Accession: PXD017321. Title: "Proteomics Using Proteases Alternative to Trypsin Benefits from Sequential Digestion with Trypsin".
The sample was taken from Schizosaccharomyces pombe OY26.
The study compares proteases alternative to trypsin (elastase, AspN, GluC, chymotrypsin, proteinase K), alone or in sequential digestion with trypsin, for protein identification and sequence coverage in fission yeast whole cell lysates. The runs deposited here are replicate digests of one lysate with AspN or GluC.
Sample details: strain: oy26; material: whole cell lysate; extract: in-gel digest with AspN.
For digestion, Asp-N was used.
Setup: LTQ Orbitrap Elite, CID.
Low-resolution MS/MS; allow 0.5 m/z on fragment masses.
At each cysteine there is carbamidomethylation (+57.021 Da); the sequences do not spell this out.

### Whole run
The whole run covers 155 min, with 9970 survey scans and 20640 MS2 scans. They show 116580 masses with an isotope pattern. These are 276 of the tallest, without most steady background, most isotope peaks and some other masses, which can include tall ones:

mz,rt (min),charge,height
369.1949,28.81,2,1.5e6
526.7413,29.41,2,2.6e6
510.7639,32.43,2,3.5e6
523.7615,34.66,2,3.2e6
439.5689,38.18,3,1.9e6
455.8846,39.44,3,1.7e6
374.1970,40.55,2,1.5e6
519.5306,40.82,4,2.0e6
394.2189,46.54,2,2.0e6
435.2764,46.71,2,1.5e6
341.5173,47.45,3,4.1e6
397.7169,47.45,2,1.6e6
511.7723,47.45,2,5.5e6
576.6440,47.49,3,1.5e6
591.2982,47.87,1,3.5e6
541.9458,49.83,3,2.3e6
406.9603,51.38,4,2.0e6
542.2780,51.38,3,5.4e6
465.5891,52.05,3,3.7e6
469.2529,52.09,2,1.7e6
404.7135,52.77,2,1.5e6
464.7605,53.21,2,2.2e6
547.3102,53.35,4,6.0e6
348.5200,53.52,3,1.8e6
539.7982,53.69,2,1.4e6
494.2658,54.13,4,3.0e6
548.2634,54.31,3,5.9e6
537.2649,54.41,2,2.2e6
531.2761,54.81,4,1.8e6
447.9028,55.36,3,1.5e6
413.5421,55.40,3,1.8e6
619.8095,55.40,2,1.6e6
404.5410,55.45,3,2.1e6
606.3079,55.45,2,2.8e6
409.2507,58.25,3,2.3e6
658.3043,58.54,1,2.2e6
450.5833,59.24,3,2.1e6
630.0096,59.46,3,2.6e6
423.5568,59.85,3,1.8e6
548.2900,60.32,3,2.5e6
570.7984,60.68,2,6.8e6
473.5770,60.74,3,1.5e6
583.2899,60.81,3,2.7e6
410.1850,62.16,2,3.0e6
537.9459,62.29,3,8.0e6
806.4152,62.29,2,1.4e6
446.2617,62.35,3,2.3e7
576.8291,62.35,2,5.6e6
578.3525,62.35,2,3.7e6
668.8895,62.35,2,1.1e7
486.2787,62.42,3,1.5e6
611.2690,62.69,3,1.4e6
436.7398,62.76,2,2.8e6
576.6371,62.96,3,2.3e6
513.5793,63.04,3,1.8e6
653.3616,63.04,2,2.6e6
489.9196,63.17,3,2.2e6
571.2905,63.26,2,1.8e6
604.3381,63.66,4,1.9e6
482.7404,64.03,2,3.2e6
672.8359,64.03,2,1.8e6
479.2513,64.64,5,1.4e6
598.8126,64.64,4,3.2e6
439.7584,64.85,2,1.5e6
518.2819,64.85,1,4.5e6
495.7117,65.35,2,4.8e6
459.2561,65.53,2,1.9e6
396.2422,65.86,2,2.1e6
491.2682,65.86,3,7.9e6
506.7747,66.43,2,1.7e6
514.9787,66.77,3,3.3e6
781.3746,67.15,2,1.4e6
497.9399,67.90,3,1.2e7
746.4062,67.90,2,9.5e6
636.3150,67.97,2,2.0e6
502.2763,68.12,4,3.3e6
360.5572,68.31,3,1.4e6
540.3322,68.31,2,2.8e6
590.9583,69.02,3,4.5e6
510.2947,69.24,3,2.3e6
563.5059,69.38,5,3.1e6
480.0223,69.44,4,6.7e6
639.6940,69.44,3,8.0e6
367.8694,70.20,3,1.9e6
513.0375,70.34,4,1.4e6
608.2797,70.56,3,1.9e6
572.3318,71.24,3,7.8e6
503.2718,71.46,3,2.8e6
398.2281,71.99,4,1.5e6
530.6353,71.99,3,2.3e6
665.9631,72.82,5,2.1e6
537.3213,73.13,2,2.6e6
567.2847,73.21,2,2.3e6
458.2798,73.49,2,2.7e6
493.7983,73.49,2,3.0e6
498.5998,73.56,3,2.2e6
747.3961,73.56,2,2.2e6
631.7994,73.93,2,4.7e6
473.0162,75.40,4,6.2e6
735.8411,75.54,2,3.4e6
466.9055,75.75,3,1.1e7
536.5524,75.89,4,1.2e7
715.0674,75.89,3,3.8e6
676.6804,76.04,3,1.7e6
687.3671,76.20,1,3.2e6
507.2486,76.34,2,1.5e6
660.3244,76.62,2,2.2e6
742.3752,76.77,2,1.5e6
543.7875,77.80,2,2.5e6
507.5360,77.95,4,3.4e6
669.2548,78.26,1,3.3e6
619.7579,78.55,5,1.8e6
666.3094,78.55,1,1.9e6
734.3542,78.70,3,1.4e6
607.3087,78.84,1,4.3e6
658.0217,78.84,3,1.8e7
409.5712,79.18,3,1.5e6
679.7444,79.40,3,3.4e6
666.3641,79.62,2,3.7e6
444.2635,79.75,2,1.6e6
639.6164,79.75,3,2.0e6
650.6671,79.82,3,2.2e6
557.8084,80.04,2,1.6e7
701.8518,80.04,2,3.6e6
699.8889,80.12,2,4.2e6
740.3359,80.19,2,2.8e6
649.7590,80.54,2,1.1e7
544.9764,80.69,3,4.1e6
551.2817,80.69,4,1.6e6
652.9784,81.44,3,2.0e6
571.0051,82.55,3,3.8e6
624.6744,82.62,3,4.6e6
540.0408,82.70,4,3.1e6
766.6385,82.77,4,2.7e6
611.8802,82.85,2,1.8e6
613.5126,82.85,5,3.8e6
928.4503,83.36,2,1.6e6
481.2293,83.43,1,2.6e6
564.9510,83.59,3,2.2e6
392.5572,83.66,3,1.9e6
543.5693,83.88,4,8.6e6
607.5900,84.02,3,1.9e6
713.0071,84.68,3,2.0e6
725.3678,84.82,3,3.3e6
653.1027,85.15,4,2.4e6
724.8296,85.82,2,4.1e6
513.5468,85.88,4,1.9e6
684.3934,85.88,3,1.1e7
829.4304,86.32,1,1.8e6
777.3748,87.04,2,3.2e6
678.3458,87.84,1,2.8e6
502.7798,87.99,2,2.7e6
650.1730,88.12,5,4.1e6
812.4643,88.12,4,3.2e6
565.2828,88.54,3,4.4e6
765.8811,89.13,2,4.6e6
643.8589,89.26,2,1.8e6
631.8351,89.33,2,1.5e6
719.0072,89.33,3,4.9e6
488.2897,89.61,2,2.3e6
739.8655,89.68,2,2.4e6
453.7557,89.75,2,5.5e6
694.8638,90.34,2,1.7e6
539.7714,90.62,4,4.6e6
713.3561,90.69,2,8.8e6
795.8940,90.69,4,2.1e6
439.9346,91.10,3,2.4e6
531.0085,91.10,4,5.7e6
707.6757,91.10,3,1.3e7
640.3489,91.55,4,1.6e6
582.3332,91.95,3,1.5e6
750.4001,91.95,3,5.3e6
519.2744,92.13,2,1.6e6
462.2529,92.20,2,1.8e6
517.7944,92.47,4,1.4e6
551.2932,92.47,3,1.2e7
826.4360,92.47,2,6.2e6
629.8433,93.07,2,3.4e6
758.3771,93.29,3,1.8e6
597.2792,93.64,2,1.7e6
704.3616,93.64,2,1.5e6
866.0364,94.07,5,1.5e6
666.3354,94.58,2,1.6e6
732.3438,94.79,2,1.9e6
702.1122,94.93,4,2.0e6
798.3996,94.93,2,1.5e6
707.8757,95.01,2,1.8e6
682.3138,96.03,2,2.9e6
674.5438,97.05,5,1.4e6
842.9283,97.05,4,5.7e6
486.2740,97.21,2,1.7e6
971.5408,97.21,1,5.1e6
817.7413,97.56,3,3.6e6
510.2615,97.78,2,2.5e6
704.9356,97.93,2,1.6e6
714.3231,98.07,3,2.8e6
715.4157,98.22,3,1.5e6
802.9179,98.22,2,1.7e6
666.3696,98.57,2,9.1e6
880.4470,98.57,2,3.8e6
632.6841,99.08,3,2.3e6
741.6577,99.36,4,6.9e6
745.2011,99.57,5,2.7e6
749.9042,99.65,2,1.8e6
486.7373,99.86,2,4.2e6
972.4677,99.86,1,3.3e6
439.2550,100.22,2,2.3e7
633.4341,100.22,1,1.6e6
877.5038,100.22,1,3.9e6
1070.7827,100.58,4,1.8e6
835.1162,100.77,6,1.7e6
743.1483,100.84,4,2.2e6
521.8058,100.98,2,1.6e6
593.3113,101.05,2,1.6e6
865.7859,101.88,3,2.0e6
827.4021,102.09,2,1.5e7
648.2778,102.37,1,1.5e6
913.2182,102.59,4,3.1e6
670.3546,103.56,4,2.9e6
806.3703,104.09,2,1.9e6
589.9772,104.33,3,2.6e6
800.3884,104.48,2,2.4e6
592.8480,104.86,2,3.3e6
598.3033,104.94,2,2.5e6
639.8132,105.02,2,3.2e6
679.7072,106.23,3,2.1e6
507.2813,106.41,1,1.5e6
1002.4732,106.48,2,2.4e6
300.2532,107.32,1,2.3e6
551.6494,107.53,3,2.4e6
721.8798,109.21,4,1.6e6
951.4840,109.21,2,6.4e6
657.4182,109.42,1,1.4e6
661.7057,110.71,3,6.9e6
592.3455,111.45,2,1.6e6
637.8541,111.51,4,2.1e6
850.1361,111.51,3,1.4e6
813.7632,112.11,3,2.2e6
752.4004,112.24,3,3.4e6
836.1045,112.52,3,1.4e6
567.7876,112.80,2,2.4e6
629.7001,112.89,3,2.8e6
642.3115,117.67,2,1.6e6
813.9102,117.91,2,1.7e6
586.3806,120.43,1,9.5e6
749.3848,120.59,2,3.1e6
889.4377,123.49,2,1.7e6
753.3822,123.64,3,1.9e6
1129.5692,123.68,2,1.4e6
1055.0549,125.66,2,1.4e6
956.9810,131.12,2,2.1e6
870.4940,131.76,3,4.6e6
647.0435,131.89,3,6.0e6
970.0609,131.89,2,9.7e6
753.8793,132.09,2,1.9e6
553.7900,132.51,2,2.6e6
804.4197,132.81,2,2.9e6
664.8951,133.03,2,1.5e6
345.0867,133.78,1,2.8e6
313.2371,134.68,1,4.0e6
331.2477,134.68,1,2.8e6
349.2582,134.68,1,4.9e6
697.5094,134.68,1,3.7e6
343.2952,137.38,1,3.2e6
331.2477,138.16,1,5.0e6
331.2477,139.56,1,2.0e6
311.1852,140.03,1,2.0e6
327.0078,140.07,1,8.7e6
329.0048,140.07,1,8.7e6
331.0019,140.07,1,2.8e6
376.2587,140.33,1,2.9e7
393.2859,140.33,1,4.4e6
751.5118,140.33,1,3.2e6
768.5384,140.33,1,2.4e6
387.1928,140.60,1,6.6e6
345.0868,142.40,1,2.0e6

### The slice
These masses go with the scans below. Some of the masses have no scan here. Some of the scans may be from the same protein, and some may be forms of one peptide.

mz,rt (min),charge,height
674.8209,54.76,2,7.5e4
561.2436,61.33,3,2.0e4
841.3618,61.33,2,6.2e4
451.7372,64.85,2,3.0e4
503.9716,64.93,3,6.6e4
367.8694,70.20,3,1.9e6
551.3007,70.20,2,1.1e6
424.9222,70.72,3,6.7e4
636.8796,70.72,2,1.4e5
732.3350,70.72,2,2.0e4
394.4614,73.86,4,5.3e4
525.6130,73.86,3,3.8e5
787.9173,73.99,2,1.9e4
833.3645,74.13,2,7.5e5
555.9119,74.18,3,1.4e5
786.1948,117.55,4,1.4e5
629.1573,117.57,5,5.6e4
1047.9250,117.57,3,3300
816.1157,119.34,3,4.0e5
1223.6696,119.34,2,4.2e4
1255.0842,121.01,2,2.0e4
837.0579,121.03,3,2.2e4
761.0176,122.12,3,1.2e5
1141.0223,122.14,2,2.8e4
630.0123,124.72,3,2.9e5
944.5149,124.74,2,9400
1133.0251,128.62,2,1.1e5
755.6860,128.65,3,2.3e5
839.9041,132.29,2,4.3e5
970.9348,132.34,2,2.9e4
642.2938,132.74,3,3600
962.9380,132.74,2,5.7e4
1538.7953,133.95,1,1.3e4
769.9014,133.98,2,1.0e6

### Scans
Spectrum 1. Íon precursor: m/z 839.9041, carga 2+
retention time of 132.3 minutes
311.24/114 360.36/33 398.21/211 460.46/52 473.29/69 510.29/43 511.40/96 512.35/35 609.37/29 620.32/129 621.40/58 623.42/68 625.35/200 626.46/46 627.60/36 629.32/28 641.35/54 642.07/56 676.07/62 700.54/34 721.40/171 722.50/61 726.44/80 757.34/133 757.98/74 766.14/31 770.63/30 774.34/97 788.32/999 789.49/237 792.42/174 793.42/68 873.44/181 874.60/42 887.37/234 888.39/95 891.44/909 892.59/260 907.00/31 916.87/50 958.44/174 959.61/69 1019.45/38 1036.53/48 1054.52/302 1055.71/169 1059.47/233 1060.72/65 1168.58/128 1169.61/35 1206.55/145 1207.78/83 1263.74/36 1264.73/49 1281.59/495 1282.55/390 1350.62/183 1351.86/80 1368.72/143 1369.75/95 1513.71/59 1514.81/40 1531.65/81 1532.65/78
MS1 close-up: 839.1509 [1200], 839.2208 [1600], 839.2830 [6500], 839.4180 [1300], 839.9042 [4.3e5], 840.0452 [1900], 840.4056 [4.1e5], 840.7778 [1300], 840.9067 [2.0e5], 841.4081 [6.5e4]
Candidates, best first:
1. DFPLFTAVYNISYE: very high, 99%
Source protein: Glycerol-3-phosphate dehydrogenase [NAD(+)] 1 (gpd1, P21696)
Peaks accounted for: 788.32 y6, 891.44 b8, 1281.59 b11, 1282.55 b11 iso1, 1054.52 b9, 892.59 b8 iso1, 789.49 y6 iso1, 887.37 y7, 1059.47 y9, 398.21 y3, 625.35 y5, 1350.62 b12-H2O, 873.44 b8-H2O, 958.44 y8, 792.42 b7, 721.40 b6, 1055.71 b9 iso1, 1206.55 y10, 1368.72 b12, 620.32 b5, 1168.58 b10, 311.24 y2, 774.34 b7-H2O, 511.40 y4, 1369.75 b12 iso1, 888.39 y7 iso1, 1531.65 b13, 1532.65 b13 iso1, 473.29 b4, 959.61 y8 iso1, 793.42 b7 iso1, 722.50 b6 iso1, 1513.71 b13-H2O, 621.40 b5 iso1, 1264.73 b11-NH3, 1036.53 b9-H2O, 626.46 y5 iso1, 874.60 b8-H2O iso1, 1263.74 b11-H2O, 512.35 y4 iso1, 1169.61 b10 iso1

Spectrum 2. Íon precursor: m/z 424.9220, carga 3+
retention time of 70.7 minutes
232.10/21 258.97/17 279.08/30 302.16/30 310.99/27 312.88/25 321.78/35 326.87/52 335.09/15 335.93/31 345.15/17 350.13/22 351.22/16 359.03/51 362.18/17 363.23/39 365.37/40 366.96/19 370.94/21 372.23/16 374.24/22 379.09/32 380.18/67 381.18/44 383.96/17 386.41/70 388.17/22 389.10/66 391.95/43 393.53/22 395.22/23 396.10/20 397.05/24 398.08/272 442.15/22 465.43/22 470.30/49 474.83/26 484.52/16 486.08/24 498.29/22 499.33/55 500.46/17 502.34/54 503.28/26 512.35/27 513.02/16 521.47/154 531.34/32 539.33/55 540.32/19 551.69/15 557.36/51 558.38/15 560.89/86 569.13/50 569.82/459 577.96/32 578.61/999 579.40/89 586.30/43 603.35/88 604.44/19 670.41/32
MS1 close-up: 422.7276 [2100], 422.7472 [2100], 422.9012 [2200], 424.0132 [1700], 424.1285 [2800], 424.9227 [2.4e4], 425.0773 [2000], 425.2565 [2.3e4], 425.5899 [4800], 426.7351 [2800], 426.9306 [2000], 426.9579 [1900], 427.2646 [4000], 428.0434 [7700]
Candidates, best first:
1. DKLLSLTKAANV: very high, 99%
Source protein: Large ribosomal subunit protein P1A (rpp101, P17476) (or a close relative)
Peaks accounted for: 578.61 b11 2+, 569.82 b11-H2O 2+ or b11-NH3 2+, 521.47 b10 2+, 603.35 y6, 502.34 y5, 557.36 b5, 470.30 b4, 670.41 b6, 374.24 y4, 232.10 y2, 604.44 y6 iso1, 558.38 b5 iso1

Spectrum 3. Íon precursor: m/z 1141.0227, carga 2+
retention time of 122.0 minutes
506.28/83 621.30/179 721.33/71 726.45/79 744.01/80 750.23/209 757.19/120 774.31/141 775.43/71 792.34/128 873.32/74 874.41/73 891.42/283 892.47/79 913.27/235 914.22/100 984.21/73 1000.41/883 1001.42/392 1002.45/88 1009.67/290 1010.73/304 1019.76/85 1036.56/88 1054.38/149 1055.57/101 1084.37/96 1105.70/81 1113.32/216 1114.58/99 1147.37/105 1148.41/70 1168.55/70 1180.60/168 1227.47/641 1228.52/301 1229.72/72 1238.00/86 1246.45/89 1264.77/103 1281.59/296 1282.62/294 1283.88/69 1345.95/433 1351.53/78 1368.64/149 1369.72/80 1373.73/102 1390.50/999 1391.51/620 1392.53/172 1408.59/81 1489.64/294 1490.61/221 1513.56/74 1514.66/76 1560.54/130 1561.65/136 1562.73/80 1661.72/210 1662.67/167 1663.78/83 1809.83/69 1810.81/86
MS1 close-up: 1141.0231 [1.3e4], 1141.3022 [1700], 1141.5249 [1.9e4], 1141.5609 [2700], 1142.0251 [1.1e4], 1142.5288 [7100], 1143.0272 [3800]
Relative to scan 1, this peptide measures about 602.24 Da heavier. Recurring here: that scan's b6, b7, b8, b9, b10, b11 and b12. Moved by the same mass: that scan's y2 to 913.27 (y7 here), y3 to 1000.41 (y8 here), y4 to 1113.32 (y9 here), y5 to 1227.47 (y10 here), y6 to 1390.50 (y11 here).
Candidates, best first:
1. DFPLFTAVYNISYEDM(+15.99)DPK: very high, 99%
Source protein: Glycerol-3-phosphate dehydrogenase [NAD(+)] 1 (gpd1, P21696)
Peaks accounted for: 1390.50 y11, 1000.41 y8, 1227.47 y10, 1391.51 y11 iso1, 1001.42 y8 iso1, 1228.52 y10 iso1, 1281.59 b11, 1282.62 b11 iso1, 1489.64 y12, 891.42 b8, 913.27 y7, 1490.61 y12 iso1, 1113.32 y9, 1661.72 y14, 750.23 y6, 621.30 y5, 1662.67 y14 iso1, 1054.38 b9, 1368.64 b12, 774.31 b7-H2O, 1561.65 y13 iso1, 1560.54 y13, 792.34 b7, 1055.57 b9 iso1, 914.22 y7 iso1, 1036.56 b9-H2O, 506.28 y4, 1369.72 b12 iso1, 892.47 b8 iso1, 1351.53 b12-NH3, 1514.66 b13-NH3, 873.32 b8-H2O, 1513.56 b13-H2O, 721.33 b6, 775.43 b7-H2O iso1, 1168.55 b10

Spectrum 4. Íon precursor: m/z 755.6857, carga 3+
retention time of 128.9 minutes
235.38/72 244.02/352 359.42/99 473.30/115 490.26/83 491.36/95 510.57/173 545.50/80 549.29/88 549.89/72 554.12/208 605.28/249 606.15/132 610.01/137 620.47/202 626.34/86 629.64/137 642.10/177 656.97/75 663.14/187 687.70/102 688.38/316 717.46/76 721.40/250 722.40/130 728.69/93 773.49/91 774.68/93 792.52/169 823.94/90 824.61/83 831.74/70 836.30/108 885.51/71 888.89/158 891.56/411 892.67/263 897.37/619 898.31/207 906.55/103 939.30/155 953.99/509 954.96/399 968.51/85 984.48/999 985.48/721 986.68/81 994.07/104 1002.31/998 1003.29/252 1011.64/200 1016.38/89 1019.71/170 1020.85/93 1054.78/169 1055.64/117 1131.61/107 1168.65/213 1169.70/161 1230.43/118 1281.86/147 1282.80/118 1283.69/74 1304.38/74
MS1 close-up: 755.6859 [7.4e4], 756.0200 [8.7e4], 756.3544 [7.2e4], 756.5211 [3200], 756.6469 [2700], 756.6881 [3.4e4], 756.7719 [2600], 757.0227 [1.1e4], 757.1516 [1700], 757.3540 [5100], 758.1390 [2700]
Compared with scan 3, the neutral mass is about 16.00 Da lighter. Shared peaks include that scan's b6, b7, b8, b9, b10 and b11. Shifted by that mass: scan 3's y4 to 490.26, y5 to 605.28, y7 to 897.37, y8 to 984.48.
Candidates, best first:
1. DFPLFTAVYNISYEDMDPK: very high, 99%
Source protein: Glycerol-3-phosphate dehydrogenase [NAD(+)] 1 (gpd1, P21696)
Peaks accounted for: 984.48 y8, 1002.31 y17 2+, 985.48 y8 iso1, 897.37 y7, 891.56 b8, 244.02 y2, 892.67 b8 iso1, 721.40 b6, 605.28 y5, 1168.65 b10, 898.31 y7 iso1, 620.47 b5, 1011.64 b17 2+, 792.52 b7, 1054.78 b9, 1169.70 b10 iso1, 1281.86 b11, 606.15 y5 iso1, 722.40 b6 iso1, 1282.80 b11 iso1, 1055.64 b9 iso1, 473.30 b4, 359.42 y3, 549.29 y9 2+, 490.26 y4, 717.46 y6-NH3, 235.38 a2

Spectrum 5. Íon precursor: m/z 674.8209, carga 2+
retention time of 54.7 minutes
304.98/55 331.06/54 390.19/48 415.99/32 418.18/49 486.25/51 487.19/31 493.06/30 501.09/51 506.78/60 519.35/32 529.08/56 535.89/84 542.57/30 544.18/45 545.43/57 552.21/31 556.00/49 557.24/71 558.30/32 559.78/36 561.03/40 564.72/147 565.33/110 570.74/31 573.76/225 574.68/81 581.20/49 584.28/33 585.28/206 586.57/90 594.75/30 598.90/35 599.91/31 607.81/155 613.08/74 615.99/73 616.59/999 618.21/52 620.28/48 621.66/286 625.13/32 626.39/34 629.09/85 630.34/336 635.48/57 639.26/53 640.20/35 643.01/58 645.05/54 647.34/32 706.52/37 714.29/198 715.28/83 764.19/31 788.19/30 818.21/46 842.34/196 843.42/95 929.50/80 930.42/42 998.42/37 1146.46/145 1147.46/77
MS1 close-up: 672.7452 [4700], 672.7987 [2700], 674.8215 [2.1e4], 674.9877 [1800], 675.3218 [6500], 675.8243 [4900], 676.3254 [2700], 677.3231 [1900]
Candidates, best first:
1. PRTMVEQSCGIA: very high, 99%
Source protein: Glycerol-3-phosphate dehydrogenase [NAD(+)] 1 (gpd1, P21696)
Peaks accounted for: 630.34 b11 2+, 573.76 b10 2+, 585.28 b5, 714.29 b6, 842.34 b7, 1146.46 b10, 843.42 b7 iso1, 715.28 b6 iso1, 929.50 b8, 1147.46 b10 iso1, 557.24 a5, 618.21 y6-NH3, 486.25 b4, 930.42 b8 iso1, 764.19 y7

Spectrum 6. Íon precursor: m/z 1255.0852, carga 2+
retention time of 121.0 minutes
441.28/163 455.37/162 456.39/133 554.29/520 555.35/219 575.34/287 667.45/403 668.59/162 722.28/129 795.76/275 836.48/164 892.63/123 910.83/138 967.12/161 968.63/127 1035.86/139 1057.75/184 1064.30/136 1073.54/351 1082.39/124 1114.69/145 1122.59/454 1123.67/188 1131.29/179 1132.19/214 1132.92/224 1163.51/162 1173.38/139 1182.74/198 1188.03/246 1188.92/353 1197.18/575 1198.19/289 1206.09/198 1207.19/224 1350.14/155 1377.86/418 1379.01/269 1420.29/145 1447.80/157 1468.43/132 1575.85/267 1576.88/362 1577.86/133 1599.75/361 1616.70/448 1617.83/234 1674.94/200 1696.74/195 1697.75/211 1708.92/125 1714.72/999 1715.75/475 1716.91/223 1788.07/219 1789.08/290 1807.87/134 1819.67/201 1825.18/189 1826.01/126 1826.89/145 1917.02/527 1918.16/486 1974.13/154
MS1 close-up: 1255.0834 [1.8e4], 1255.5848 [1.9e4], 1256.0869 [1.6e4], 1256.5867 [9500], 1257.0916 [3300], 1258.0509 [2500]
Candidates, best first:
1. DLIIVLQPLKEDS(+79.97)ENEGGTETE: high, 95%
Source protein: Glycerol-3-phosphate dehydrogenase [NAD(+)] 1 (gpd1, P21696)
Peaks accounted for: 1714.72 y15, 1917.02 b16, 554.29 b5, 1918.16 b16 iso1, 1715.75 y15 iso1, 1616.70 y15-H3PO4, 1377.86 b12, 667.45 b6, 1789.08 b15 iso1, 575.34 y6-H2O, 1379.01 b12 iso1, 1575.85 b14-H3PO4, 1617.83 y15-H3PO4 iso1, 555.35 b5 iso1, 1788.07 b15, 1697.75 y15-H2O iso1, 1206.09 p-H3PO4 2+, 1696.74 y15-H2O, 1131.29 b20 2+, 836.48 y8, 455.37 b4, 668.59 b6 iso1, 967.12 b18-H3PO4 2+, 1974.13 b17, 722.28 y7, 1082.39 b20-H3PO4 2+, 892.63 b8

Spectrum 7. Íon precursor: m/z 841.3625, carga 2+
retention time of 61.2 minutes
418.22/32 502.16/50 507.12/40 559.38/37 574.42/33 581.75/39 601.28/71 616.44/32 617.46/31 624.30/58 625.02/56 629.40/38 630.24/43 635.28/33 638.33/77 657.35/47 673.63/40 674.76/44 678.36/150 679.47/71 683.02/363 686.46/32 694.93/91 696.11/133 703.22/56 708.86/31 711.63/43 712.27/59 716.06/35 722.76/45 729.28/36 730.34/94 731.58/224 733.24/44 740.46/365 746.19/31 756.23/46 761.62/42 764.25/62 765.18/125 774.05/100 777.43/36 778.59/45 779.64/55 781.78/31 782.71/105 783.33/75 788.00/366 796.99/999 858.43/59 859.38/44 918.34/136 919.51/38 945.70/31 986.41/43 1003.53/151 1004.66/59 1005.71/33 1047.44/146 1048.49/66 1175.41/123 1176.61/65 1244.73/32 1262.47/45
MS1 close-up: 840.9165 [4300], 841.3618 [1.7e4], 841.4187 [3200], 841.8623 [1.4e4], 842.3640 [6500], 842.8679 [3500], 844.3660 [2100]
Compared with scan 5, the neutral mass is about 333.08 Da heavier. The peaks in common include that scan's y7. Moved by the same mass, divided by the ion's charge: that scan's b5 to 918.34 (b8 here), b6 to 1047.44 (b9 here), b7 to 1175.41 (b10 here), b8 to 1262.47 (b11 here), b11 2+ to 796.99 (b14 2+ here).
Candidates, best first:
1. DSDPRTM(+15.99)VEQSCGIA: very high, 99%
Source protein: Glycerol-3-phosphate dehydrogenase [NAD(+)] 1 (gpd1, P21696)
Peaks accounted for: 796.99 b14 2+, 788.00 b14-H2O 2+, 740.46 y13 2+ or b13 2+, 683.02 y12 2+, 1047.44 b9, 918.34 b8, 1175.41 b10, 1048.49 b9 iso1, 764.25 y7, 1262.47 b11, 507.12 y5, 919.51 b8 iso1, 635.28 y6, 746.19 y7-H2O

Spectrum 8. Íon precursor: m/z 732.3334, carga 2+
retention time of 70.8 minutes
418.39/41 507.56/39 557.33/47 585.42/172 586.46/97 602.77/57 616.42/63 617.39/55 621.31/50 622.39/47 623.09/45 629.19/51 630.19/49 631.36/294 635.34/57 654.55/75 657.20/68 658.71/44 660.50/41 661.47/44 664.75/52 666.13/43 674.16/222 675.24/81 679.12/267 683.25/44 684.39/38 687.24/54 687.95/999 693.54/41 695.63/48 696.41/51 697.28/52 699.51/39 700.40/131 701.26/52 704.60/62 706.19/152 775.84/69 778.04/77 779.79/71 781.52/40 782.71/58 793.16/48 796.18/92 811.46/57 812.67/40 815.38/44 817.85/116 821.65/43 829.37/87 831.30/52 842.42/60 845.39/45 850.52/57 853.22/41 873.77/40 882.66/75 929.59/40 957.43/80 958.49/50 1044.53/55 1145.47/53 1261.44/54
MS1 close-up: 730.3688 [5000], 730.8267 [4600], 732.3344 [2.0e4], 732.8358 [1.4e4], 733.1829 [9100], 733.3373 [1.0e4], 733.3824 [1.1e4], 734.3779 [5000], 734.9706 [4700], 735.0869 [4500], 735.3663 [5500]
Relative to scan 5, this peptide measures about 115.02 Da heavier. Shifted by that mass: that scan's b5 to 700.40 (b6 here), b6 to 829.37 (b7 here), b7 to 957.43 (b8 here), b8 to 1044.53 (b9 here), b10 to 1261.44 (b11 here).
Candidates, best first:
1. DPRTMVEQSCGIA: very high, 99%
Source protein: Glycerol-3-phosphate dehydrogenase [NAD(+)] 1 (gpd1, P21696)
Peaks accounted for: 687.95 b12 2+, 631.36 b11 2+, 700.40 b6, 829.37 b7, 957.43 b8, 811.46 b7-H2O, 635.34 y6, 1044.53 b9, 1261.44 b11, 701.26 b6 iso1, 958.49 b8 iso1, 845.39 y8-H2O, 683.25 b6-NH3

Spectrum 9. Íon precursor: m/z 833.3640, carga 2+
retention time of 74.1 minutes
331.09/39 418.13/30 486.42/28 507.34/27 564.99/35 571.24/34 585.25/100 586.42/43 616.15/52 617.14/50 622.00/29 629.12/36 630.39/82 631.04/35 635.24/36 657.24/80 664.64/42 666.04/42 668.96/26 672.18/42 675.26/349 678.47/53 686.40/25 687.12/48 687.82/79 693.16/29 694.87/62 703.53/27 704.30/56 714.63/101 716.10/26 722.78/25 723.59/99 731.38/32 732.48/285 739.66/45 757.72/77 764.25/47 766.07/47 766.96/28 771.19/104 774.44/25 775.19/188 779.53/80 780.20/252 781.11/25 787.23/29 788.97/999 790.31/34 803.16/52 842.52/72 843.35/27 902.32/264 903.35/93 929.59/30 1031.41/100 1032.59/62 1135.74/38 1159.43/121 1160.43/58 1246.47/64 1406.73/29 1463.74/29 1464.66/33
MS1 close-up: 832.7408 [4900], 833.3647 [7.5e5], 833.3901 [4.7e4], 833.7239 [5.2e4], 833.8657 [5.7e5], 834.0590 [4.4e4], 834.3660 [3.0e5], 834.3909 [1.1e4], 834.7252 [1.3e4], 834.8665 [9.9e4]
Relative to scan 7, the neutral mass is about 16.00 Da lighter. Recurring here: that scan's y6 and y7. Shifted by that mass, divided by the ion's charge: scan 7's b8 to 902.32, b9 to 1031.41, b10 to 1159.43, b11 to 1246.47, b14 2+ to 788.97.
Candidates, best first:
1. DSDPRTMVEQSCGIA: very high, 99%
Source protein: Glycerol-3-phosphate dehydrogenase [NAD(+)] 1 (gpd1, P21696)
Peaks accounted for: 788.97 b14 2+, 675.26 y12 2+, 732.48 y13 2+ or b13 2+, 902.32 b8, 775.19 a7, 1159.43 b10, 1031.41 b9, 903.35 b8 iso1, 1246.47 b11, 1032.59 b9 iso1, 1160.43 b10 iso1, 803.16 b7, 764.25 y7, 672.18 b6, 635.24 y6, 571.24 b5

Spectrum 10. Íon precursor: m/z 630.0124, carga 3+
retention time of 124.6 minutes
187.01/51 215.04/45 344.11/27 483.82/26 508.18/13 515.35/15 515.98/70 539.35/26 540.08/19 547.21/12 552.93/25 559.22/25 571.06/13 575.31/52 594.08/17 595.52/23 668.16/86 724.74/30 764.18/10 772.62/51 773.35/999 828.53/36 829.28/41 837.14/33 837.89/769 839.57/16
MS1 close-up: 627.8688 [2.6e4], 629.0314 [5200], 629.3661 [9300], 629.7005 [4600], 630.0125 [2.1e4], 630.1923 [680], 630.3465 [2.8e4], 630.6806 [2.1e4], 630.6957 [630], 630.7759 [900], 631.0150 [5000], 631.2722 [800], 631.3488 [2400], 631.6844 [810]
Candidates, best first:
1. DVEPIWATIFAKALEGK: high, 90%
Source protein: Large ribosomal subunit protein P1A (rpp101, P17476) (or a close relative)
Peaks accounted for: 773.35 y14 2+, 837.89 y15 2+, 668.16 y12 2+, 515.98 y14 3+, 215.04 b2, 828.53 y15-H2O 2+, 724.74 y13 2+, 344.11 b3, 539.35 y10 2+

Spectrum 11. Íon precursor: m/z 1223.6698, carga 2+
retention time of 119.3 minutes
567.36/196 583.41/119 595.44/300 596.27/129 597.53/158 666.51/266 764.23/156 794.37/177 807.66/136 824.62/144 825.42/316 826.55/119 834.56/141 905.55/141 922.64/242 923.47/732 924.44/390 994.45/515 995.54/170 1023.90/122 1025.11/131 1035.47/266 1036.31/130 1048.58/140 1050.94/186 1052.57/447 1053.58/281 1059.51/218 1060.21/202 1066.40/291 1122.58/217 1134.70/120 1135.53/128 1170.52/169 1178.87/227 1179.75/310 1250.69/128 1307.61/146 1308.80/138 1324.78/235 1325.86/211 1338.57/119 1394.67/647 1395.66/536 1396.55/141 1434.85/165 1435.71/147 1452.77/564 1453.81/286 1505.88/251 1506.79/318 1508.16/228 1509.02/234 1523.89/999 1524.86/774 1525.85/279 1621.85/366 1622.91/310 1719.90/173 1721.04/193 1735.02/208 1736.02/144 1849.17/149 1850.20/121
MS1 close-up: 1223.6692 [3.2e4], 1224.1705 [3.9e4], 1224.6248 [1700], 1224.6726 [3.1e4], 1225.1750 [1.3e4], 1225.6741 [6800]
Candidates, best first:
1. DLKELLLNIGSGAGAAPVAGGAAAPAAA: very high, 99%
Source protein: Large ribosomal subunit protein P1A (rpp101, P17476)
Peaks accounted for: 1523.89 b16, 1524.86 b16 iso1, 923.47 y12, 1394.67 y19, 1452.77 b15, 1395.66 y19 iso1, 994.45 y13, 1052.57 b9, 924.44 y12 iso1, 1621.85 y21, 1506.79 b16-NH3, 825.42 b7, 1622.91 y21 iso1, 1453.81 b15 iso1, 1053.58 b9 iso1, 1035.47 b9-NH3, 1505.88 b16-H2O, 922.64 b8-NH3, 1324.78 b13, 1122.58 y15, 1325.86 b13 iso1, 1735.02 y22, 1721.04 b18 iso1, 1719.90 b18, 995.54 y13 iso1, 1434.85 b15-H2O, 1307.61 b13-NH3, 1736.02 y22 iso1, 905.55 y12-H2O, 1308.80 b13-NH3 iso1, 807.66 b7-H2O, 1036.31 b9-NH3 iso1, 1250.69 y17

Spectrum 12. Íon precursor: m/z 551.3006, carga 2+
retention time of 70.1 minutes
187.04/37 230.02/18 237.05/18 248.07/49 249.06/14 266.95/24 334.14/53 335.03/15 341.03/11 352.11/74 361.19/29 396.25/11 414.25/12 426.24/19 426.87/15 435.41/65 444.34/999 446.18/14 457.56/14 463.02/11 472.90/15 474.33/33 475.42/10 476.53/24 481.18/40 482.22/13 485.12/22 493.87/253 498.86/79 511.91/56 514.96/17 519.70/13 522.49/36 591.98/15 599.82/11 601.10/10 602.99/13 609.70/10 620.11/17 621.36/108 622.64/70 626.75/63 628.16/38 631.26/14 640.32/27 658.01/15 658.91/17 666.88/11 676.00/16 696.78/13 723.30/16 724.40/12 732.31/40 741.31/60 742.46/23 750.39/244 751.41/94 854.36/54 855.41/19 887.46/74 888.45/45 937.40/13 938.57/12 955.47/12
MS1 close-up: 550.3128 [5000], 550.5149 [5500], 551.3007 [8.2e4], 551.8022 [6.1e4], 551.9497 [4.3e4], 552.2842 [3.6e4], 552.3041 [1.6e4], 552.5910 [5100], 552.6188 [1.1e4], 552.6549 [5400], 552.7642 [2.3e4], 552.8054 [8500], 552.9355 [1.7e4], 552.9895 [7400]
Candidates, best first:
1. DVHEFLLTK: very high, 99%
Source protein: Glycerol-3-phosphate dehydrogenase [NAD(+)] 1 (gpd1, P21696)
Peaks accounted for: 444.34 y7 2+, 493.87 y8 2+, 750.39 y6, 621.36 y5, 751.41 y6 iso1, 352.11 b3, 887.46 y7, 741.31 b6, 854.36 b7, 334.14 b3-H2O, 248.07 y2, 888.45 y7 iso1, 481.18 b4, 732.31 y6-H2O, 628.16 b5, 187.04 a2, 474.33 y4, 361.19 y3, 742.46 b6 iso1, 855.41 b7 iso1, 482.22 b4 iso1, 475.42 y4 iso1

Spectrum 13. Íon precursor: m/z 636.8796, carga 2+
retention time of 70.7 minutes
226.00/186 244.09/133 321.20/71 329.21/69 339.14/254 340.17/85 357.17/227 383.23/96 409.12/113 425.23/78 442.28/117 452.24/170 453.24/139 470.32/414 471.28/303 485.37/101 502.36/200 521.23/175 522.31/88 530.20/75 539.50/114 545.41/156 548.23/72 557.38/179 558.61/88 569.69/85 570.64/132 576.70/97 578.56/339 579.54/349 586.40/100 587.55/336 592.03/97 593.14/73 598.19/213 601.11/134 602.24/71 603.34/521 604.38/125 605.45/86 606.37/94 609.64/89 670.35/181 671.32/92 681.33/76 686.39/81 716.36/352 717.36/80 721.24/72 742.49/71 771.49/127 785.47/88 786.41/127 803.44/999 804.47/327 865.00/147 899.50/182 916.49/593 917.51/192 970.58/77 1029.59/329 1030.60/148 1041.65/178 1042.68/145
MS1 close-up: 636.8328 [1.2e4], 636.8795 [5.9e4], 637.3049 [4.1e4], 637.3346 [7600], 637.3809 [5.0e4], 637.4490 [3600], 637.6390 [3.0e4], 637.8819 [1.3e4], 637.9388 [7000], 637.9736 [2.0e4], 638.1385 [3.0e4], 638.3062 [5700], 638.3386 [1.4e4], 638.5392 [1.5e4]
Same neutral mass as scan 2, at another charge and at about the same time. The peaks in common include scan 2's b4, b5, b6, b11 2+, y5 and y6.
Candidates, best first:
1. DKLLSLTKAANV: very high, 99%
Source protein: Large ribosomal subunit protein P1A (rpp101, P17476) (or a close relative)
Peaks accounted for: 803.44 y8, 916.49 y9, 603.34 y6, 470.32 b4, 716.36 y7, 579.54 y11 2+, 578.56 b11 2+, 1029.59 y10, 804.47 y8 iso1, 339.14 b3-H2O, 357.17 b3, 502.36 y5, 917.51 y9 iso1, 226.00 b2-H2O, 899.50 b8, 670.35 b6, 557.38 b5, 1041.65 b10, 452.24 b4-H2O, 1030.60 y10 iso1, 1042.68 b10 iso1, 244.09 b2, 771.49 b7, 786.41 y8-NH3, 604.38 y6 iso1, 442.28 a4, 671.32 b6 iso1, 785.47 y8-H2O, 717.36 y7 iso1, 970.58 b9, 329.21 a3

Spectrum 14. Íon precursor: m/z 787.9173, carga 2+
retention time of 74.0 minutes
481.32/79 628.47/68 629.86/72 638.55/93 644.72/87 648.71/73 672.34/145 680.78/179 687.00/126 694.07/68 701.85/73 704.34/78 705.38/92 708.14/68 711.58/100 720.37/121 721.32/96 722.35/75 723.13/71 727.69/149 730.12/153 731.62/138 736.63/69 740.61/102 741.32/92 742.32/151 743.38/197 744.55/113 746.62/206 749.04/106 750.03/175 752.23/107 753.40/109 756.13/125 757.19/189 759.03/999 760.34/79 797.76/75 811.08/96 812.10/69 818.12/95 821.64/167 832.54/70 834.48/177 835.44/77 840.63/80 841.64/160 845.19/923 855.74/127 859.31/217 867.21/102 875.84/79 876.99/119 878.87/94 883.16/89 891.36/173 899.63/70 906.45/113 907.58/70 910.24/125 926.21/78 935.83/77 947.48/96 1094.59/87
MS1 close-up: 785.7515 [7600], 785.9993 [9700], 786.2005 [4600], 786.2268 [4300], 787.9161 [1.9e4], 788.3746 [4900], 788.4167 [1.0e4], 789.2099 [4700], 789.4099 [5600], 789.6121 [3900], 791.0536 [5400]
Relative to scan 12, the neutral mass is about 473.23 Da heavier. The peaks in common include that scan's b4 and b6. Moved by the same mass: scan 12's y3 to 834.48 (y7 here), y4 to 947.48 (y8 here), y5 to 1094.59 (y9 here).
Candidates, best first:
1. DVHEFLLTKDMVK: high, 90%
Source protein: Glycerol-3-phosphate dehydrogenase [NAD(+)] 1 (gpd1, P21696)
Peaks accounted for: 834.48 y7, 947.48 y8, 741.32 b6, 1094.59 y9, 481.32 b4, 704.34 y6-NH3, 835.44 y7 iso1

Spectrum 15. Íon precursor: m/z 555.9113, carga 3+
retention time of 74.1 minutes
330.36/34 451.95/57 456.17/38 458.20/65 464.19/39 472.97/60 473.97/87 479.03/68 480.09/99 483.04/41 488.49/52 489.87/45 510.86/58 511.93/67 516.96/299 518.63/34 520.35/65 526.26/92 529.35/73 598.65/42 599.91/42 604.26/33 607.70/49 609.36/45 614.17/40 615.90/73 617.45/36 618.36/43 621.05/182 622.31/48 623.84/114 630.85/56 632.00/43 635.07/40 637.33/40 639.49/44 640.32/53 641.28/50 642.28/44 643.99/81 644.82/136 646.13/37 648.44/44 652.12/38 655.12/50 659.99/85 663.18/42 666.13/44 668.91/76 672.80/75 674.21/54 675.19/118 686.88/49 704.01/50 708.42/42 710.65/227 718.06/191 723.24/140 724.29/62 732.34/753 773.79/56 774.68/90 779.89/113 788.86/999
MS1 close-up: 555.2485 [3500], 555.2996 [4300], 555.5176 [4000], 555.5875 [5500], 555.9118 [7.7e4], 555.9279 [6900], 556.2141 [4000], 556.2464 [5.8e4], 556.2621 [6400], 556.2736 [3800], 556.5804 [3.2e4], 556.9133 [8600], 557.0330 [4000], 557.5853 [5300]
Candidates, best first:
1. DSDPRTMVEQSCGIA: very high, 98%
Source protein: Glycerol-3-phosphate dehydrogenase [NAD(+)] 1 (gpd1, P21696)
Peaks accounted for: 788.86 b14 2+, 732.34 y13 2+ or b13 2+, 723.24 b13-H2O 2+ or y13-H2O 2+, 675.19 y12 2+, 623.84 b11 2+, 779.89 b14-H2O 2+

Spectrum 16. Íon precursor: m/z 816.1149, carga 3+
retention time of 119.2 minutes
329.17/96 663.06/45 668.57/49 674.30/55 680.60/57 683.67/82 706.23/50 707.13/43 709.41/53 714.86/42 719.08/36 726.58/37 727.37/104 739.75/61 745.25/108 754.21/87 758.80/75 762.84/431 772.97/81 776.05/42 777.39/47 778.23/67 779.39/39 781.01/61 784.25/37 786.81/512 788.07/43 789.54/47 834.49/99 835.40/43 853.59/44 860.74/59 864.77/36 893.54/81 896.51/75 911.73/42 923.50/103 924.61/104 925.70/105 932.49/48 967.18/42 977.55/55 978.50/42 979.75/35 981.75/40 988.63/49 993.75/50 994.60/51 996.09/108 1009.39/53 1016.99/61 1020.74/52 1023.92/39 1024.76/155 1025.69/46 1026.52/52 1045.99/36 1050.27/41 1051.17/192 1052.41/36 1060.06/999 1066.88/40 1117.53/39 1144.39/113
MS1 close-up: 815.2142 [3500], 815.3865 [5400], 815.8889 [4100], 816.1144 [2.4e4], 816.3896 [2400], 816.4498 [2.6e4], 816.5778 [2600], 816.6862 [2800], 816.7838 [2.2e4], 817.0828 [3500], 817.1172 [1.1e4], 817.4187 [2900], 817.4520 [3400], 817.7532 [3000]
Candidates, best first:
1. DLKELLLNIGSGAGAAPVAGGAAAPAAA: high, 90%
Source protein: Large ribosomal subunit protein P1A (rpp101, P17476)
Peaks accounted for: 1060.06 b24 2+, 762.84 b16 2+, 924.61 b20 2+, 727.37 y10, 923.50 y12, 329.17 y4, 994.60 y13, 988.63 b22 2+

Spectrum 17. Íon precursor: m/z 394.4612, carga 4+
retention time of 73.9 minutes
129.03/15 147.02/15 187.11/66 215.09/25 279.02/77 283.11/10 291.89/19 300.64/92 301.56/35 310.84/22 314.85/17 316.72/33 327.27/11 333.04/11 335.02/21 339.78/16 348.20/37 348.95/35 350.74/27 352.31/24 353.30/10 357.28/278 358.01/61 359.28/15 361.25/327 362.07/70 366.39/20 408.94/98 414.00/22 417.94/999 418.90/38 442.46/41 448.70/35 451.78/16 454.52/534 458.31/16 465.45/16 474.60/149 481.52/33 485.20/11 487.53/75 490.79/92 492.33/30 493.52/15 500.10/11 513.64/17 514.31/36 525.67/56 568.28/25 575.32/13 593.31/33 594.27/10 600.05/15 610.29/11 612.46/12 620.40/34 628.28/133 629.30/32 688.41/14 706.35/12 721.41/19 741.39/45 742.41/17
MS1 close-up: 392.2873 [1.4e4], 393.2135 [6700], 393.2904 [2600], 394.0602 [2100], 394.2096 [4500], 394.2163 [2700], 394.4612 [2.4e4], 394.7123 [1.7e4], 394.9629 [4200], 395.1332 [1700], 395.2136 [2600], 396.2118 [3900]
Candidates, best first:
1. DVHEFLLTKDMVK: very high, 99%
Source protein: Glycerol-3-phosphate dehydrogenase [NAD(+)] 1 (gpd1, P21696)
Peaks accounted for: 417.94 y7 2+, 454.52 y11 3+, 361.25 y6 2+, 474.60 y8 2+, 628.28 b5, 408.94 y10 3+ or y7-H2O 2+, 187.11 a2, 741.39 b6, 620.40 y5, 629.30 b5 iso1, 492.33 y4, 215.09 b2, 742.41 b6 iso1

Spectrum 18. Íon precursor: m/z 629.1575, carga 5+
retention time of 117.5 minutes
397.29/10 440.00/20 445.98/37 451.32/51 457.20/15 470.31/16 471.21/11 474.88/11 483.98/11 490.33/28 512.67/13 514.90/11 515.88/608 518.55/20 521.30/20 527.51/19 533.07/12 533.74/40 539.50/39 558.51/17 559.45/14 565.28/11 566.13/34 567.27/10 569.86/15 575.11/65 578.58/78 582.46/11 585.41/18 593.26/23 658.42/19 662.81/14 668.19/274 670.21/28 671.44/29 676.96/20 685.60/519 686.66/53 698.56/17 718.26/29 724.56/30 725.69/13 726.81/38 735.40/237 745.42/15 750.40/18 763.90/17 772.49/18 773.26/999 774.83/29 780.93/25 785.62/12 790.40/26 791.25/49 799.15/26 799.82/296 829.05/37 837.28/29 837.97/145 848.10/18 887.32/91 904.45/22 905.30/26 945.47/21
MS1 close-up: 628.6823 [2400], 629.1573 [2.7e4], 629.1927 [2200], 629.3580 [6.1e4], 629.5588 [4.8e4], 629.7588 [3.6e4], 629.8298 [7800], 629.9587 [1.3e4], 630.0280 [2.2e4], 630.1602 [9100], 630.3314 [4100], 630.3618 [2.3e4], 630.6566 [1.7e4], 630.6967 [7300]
Compared with scan 10, the neutral mass is about 1253.74 Da heavier. The peaks in common include that scan's y12 2+, y14 2+ and y14 3+.
Candidates, best first:
1. DKLLSLTKAANVDVEPIWATIFAKALEGK: high, 90%
Source protein: Large ribosomal subunit protein P1A (rpp101, P17476) (or a close relative)
Peaks accounted for: 773.26 y14 2+, 515.88 y14 3+, 685.60 b13 2+, 799.82 b15 2+, 668.19 y12 2+, 735.40 b14 2+, 887.32 y16 2+

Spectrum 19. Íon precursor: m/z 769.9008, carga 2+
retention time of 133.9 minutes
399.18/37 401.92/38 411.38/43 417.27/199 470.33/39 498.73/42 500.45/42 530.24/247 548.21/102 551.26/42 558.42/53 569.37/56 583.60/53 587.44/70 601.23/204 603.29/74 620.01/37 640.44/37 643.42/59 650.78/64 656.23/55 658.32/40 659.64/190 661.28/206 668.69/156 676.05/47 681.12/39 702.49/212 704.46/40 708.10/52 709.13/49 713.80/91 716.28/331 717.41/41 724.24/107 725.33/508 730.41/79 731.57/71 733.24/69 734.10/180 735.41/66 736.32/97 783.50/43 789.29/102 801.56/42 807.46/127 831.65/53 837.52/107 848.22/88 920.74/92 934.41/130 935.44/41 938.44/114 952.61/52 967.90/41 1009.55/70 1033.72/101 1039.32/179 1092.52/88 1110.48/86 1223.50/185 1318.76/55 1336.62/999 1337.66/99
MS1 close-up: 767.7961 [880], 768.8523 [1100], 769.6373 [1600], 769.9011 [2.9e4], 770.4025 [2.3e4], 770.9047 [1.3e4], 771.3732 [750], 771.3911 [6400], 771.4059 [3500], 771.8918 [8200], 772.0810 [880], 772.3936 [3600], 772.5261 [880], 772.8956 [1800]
Candidates, best first:
1. (+42.01)-SASELATSYSALILA: very high, 99%
Source protein: Large ribosomal subunit protein P1A (rpp101, P17476) (or a close relative)
Peaks accounted for: 1336.62 b13, 530.24 b5, 601.23 b6, 417.27 b4, 1223.50 b12, 1039.32 b10, 934.41 b9-H2O, 938.44 y9, 837.52 y8, 789.29 b8, 1337.66 b13 iso1, 1092.52 b11-H2O, 1110.48 b11, 587.44 y6, 1009.55 y10, 569.37 y6-H2O, 935.44 b9-H2O iso1, 399.18 b4-H2O

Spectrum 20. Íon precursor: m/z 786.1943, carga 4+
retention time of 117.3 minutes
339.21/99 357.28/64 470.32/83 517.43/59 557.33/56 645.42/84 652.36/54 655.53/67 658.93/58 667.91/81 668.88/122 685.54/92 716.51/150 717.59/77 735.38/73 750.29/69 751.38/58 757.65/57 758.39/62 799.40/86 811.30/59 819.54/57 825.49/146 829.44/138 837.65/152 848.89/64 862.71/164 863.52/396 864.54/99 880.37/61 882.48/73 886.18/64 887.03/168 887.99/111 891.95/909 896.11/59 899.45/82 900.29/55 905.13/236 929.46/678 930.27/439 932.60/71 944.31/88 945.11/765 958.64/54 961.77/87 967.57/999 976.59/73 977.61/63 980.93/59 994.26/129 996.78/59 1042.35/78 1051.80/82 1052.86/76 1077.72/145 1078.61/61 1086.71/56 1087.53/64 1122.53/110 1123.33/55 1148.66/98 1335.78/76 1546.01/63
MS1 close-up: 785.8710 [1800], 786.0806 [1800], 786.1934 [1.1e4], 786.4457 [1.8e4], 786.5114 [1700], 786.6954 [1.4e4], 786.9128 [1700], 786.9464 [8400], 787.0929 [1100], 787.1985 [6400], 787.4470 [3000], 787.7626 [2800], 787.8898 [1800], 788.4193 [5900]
The same neutral mass as scan 18, at another charge and at about the same time. Shared peaks include that scan's b13 2+, b15 2+, y12 2+ and y16 2+.
Candidates, best first:
1. DKLLSLTKAANVDVEPIWATIFAKALEGK: very high, 99%
Source protein: Large ribosomal subunit protein P1A (rpp101, P17476) (or a close relative)
Peaks accounted for: 891.95 y25 3+, 929.46 y26 3+, 863.52 y8, 887.03 y16 2+, 862.71 y24 3+, 837.65 y15 2+, 716.51 y7, 1077.72 y10, 994.26 y18 2+, 1122.53 y21 2+, 339.21 b3-H2O, 864.54 y8 iso1, 1148.66 y11, 685.54 b13 2+, 944.31 y17 2+, 799.40 b15 2+, 645.42 y6, 470.32 b4, 899.45 b8, 667.91 y12 2+, 717.59 y7 iso1, 882.48 b8-NH3, 976.59 y9, 357.28 b3, 1078.61 y10 iso1, 517.43 y5, 557.33 b5, 1086.71 y20 2+, 900.29 b8 iso1, 958.64 y9-H2O, 652.36 b6-H2O

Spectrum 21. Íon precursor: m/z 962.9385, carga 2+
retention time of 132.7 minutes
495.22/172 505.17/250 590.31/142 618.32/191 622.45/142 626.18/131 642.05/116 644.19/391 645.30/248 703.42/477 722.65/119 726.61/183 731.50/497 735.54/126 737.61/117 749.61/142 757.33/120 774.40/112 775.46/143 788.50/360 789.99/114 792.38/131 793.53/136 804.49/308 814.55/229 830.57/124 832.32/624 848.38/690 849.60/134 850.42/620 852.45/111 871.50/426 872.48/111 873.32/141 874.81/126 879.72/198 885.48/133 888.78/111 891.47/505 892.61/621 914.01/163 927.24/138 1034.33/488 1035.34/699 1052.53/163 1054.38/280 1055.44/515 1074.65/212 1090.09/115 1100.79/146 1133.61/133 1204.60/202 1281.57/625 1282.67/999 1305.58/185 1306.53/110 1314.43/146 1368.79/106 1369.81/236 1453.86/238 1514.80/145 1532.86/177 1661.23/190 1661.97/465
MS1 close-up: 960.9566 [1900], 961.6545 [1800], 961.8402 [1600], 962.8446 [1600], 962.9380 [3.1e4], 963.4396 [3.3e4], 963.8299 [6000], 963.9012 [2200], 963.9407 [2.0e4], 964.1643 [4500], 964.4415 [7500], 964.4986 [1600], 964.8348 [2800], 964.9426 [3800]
Relative to scan 1, this peptide measures about 246.07 Da heavier. Recurring here: that scan's b7, b8, b9, b11 and b12. Moved by the same mass: scan 1's y3 to 644.19 (y5 here), y4 to 757.33 (y6 here), y5 to 871.50 (y7 here), y6 to 1034.33 (y8 here), y7 to 1133.61 (y9 here).
Candidates, best first:
1. DFPLFTAVYNISYEDM: very high, 99%
Source protein: Glycerol-3-phosphate dehydrogenase [NAD(+)] 1 (gpd1, P21696)
Peaks accounted for: 1281.57 b11, 891.47 b8, 1034.33 y8, 703.42 b6-H2O, 871.50 y7, 644.19 y5, 1054.38 b9, 1204.60 y10, 1305.58 y11, 1514.80 b13-NH3, 873.32 b8-H2O, 1133.61 y9, 792.38 b7, 626.18 y5-H2O, 757.33 y6, 774.40 b7-H2O, 872.48 y7 iso1, 1306.53 y11 iso1, 1368.79 b12

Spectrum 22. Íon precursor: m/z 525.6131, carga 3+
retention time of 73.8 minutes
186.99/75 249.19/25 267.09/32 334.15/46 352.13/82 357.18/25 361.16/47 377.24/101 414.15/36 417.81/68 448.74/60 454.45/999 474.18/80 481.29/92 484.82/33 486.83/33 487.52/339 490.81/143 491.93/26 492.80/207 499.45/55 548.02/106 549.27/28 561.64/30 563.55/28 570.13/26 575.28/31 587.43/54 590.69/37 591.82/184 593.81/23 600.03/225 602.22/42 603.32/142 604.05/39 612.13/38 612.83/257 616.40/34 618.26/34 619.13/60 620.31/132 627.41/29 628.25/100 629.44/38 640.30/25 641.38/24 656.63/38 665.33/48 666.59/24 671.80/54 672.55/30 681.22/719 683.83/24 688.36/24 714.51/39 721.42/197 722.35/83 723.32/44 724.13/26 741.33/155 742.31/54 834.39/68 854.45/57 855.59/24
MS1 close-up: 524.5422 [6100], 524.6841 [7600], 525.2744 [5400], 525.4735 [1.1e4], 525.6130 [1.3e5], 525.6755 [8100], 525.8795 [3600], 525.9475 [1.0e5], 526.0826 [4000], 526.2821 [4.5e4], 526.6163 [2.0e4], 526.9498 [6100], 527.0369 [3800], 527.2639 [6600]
Same neutral mass as scan 17, at another charge and at about the same time. Recurring here: that scan's b5, b6, y5, y6 2+, y7 2+ and y11 3+.
Candidates, best first:
1. DVHEFLLTKDMVK: very high, 99%
Source protein: Glycerol-3-phosphate dehydrogenase [NAD(+)] 1 (gpd1, P21696)
Peaks accounted for: 454.45 y11 3+, 681.22 y11 2+, 487.52 y12 3+, 612.83 y10 2+, 600.03 b10 2+, 721.42 y6, 741.33 b6, 603.32 y5-NH3 or y10-H2O 2+, 620.31 y5, 548.02 y9 2+, 377.24 y3, 628.25 b5, 481.29 b4 or y12-H2O 3+, 722.35 y6 iso1, 352.13 b3, 417.81 y7 2+, 834.39 y7, 854.45 b7, 742.31 b6 iso1, 665.33 b11 2+, 361.16 y6 2+, 334.15 b3-H2O, 629.44 b5 iso1, 855.59 b7 iso1

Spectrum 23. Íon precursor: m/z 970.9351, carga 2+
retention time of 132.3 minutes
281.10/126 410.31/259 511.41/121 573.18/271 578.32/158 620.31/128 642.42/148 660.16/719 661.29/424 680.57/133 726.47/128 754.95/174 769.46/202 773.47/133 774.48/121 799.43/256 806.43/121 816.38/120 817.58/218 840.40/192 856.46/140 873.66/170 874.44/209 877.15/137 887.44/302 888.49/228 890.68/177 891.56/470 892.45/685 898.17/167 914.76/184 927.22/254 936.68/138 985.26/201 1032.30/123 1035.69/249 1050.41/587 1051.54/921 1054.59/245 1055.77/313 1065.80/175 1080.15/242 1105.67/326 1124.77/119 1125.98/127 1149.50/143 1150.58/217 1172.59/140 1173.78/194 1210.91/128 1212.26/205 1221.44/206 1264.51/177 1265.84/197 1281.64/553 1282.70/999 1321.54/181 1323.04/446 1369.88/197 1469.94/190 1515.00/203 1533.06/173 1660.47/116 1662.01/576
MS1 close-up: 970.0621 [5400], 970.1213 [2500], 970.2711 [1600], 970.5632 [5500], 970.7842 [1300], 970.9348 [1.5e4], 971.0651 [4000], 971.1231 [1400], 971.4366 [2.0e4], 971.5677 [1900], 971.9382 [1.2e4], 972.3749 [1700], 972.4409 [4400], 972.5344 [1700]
Against scan 21, this peptide measures about 15.99 Da heavier. Shared peaks include scan 21's b8, b9 and b11. Moved by the same mass: that scan's y5 to 660.16, y6 to 773.47, y7 to 887.44, y8 to 1050.41, y9 to 1149.50.
Candidates, best first:
1. DFPLFTAVYNISYEDM(+15.99): very high, 99%
Source protein: Glycerol-3-phosphate dehydrogenase [NAD(+)] 1 (gpd1, P21696)
Peaks accounted for: 660.16 y5, 1050.41 y8, 1281.64 b11, 891.56 b8, 887.44 y7, 573.18 y4, 410.31 y3, 1054.59 b9, 1150.58 b10-H2O, 1321.54 y11, 1264.51 b11-NH3, 1149.50 y9, 773.47 y6, 620.31 b5, 281.10 y2

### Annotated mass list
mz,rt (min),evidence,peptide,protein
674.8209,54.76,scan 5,PRTMVEQSCGIA,gpd1
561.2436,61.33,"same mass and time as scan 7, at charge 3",DSDPRTM(+15.99)VEQSCGIA,gpd1
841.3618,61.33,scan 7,DSDPRTM(+15.99)VEQSCGIA,gpd1
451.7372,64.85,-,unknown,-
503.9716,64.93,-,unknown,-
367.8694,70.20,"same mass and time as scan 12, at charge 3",DVHEFLLTK,gpd1
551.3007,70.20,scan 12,DVHEFLLTK,gpd1
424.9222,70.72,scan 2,DKLLSLTKAANV,rpp101 (or a close relative)
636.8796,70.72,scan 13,DKLLSLTKAANV,rpp101 (or a close relative)
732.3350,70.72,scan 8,DPRTMVEQSCGIA,gpd1
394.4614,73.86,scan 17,DVHEFLLTKDMVK,gpd1
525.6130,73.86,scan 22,DVHEFLLTKDMVK,gpd1
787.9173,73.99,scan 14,DVHEFLLTKDMVK,gpd1
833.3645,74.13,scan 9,DSDPRTMVEQSCGIA,gpd1
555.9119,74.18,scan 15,DSDPRTMVEQSCGIA,gpd1
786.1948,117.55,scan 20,DKLLSLTKAANVDVEPIWATIFAKALEGK,rpp101 (or a close relative)
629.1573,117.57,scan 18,DKLLSLTKAANVDVEPIWATIFAKALEGK,rpp101 (or a close relative)
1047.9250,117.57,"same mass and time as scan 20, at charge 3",DKLLSLTKAANVDVEPIWATIFAKALEGK,rpp101 (or a close relative)
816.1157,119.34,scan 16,DLKELLLNIGSGAGAAPVAGGAAAPAAA,rpp101
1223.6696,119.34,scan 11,DLKELLLNIGSGAGAAPVAGGAAAPAAA,rpp101
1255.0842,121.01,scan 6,DLIIVLQPLKEDS(+79.97)ENEGGTETE,gpd1
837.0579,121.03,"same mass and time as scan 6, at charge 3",DLIIVLQPLKEDS(+79.97)ENEGGTETE,gpd1
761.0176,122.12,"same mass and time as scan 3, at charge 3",DFPLFTAVYNISYEDM(+15.99)DPK,gpd1
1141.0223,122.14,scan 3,DFPLFTAVYNISYEDM(+15.99)DPK,gpd1
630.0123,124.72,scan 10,DVEPIWATIFAKALEGK,rpp101 (or a close relative)
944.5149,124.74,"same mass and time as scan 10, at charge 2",DVEPIWATIFAKALEGK,rpp101 (or a close relative)
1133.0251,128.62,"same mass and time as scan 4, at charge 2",DFPLFTAVYNISYEDMDPK,gpd1
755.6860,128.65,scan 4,DFPLFTAVYNISYEDMDPK,gpd1
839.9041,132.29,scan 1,DFPLFTAVYNISYE,gpd1
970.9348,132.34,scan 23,DFPLFTAVYNISYEDM(+15.99),gpd1
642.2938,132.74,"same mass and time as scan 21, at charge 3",DFPLFTAVYNISYEDM,gpd1
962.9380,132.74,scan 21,DFPLFTAVYNISYEDM,gpd1
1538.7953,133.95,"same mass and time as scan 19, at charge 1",(+42.01)-SASELATSYSALILA,rpp101 (or a close relative)
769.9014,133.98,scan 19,(+42.01)-SASELATSYSALILA,rpp101 (or a close relative)

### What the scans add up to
- Scans 1, 3, 4, 5, 6, 7, 8, 9, 12, 14, 15, 17, 21, 22 and 23: 9 peptides of Glycerol-3-phosphate dehydrogenase [NAD(+)] 1 (gpd1, P21696). These scans cover residues 272-286 and 332-385 of its 385 residues.
- Scans 2, 10, 11, 13, 16, 18, 19 and 20: 5 peptides of Large ribosomal subunit protein P1A (rpp101, P17476). These scans cover residues 2-16 and 25-81 of its 109 residues. 4 of the peptides could also come from a close relative.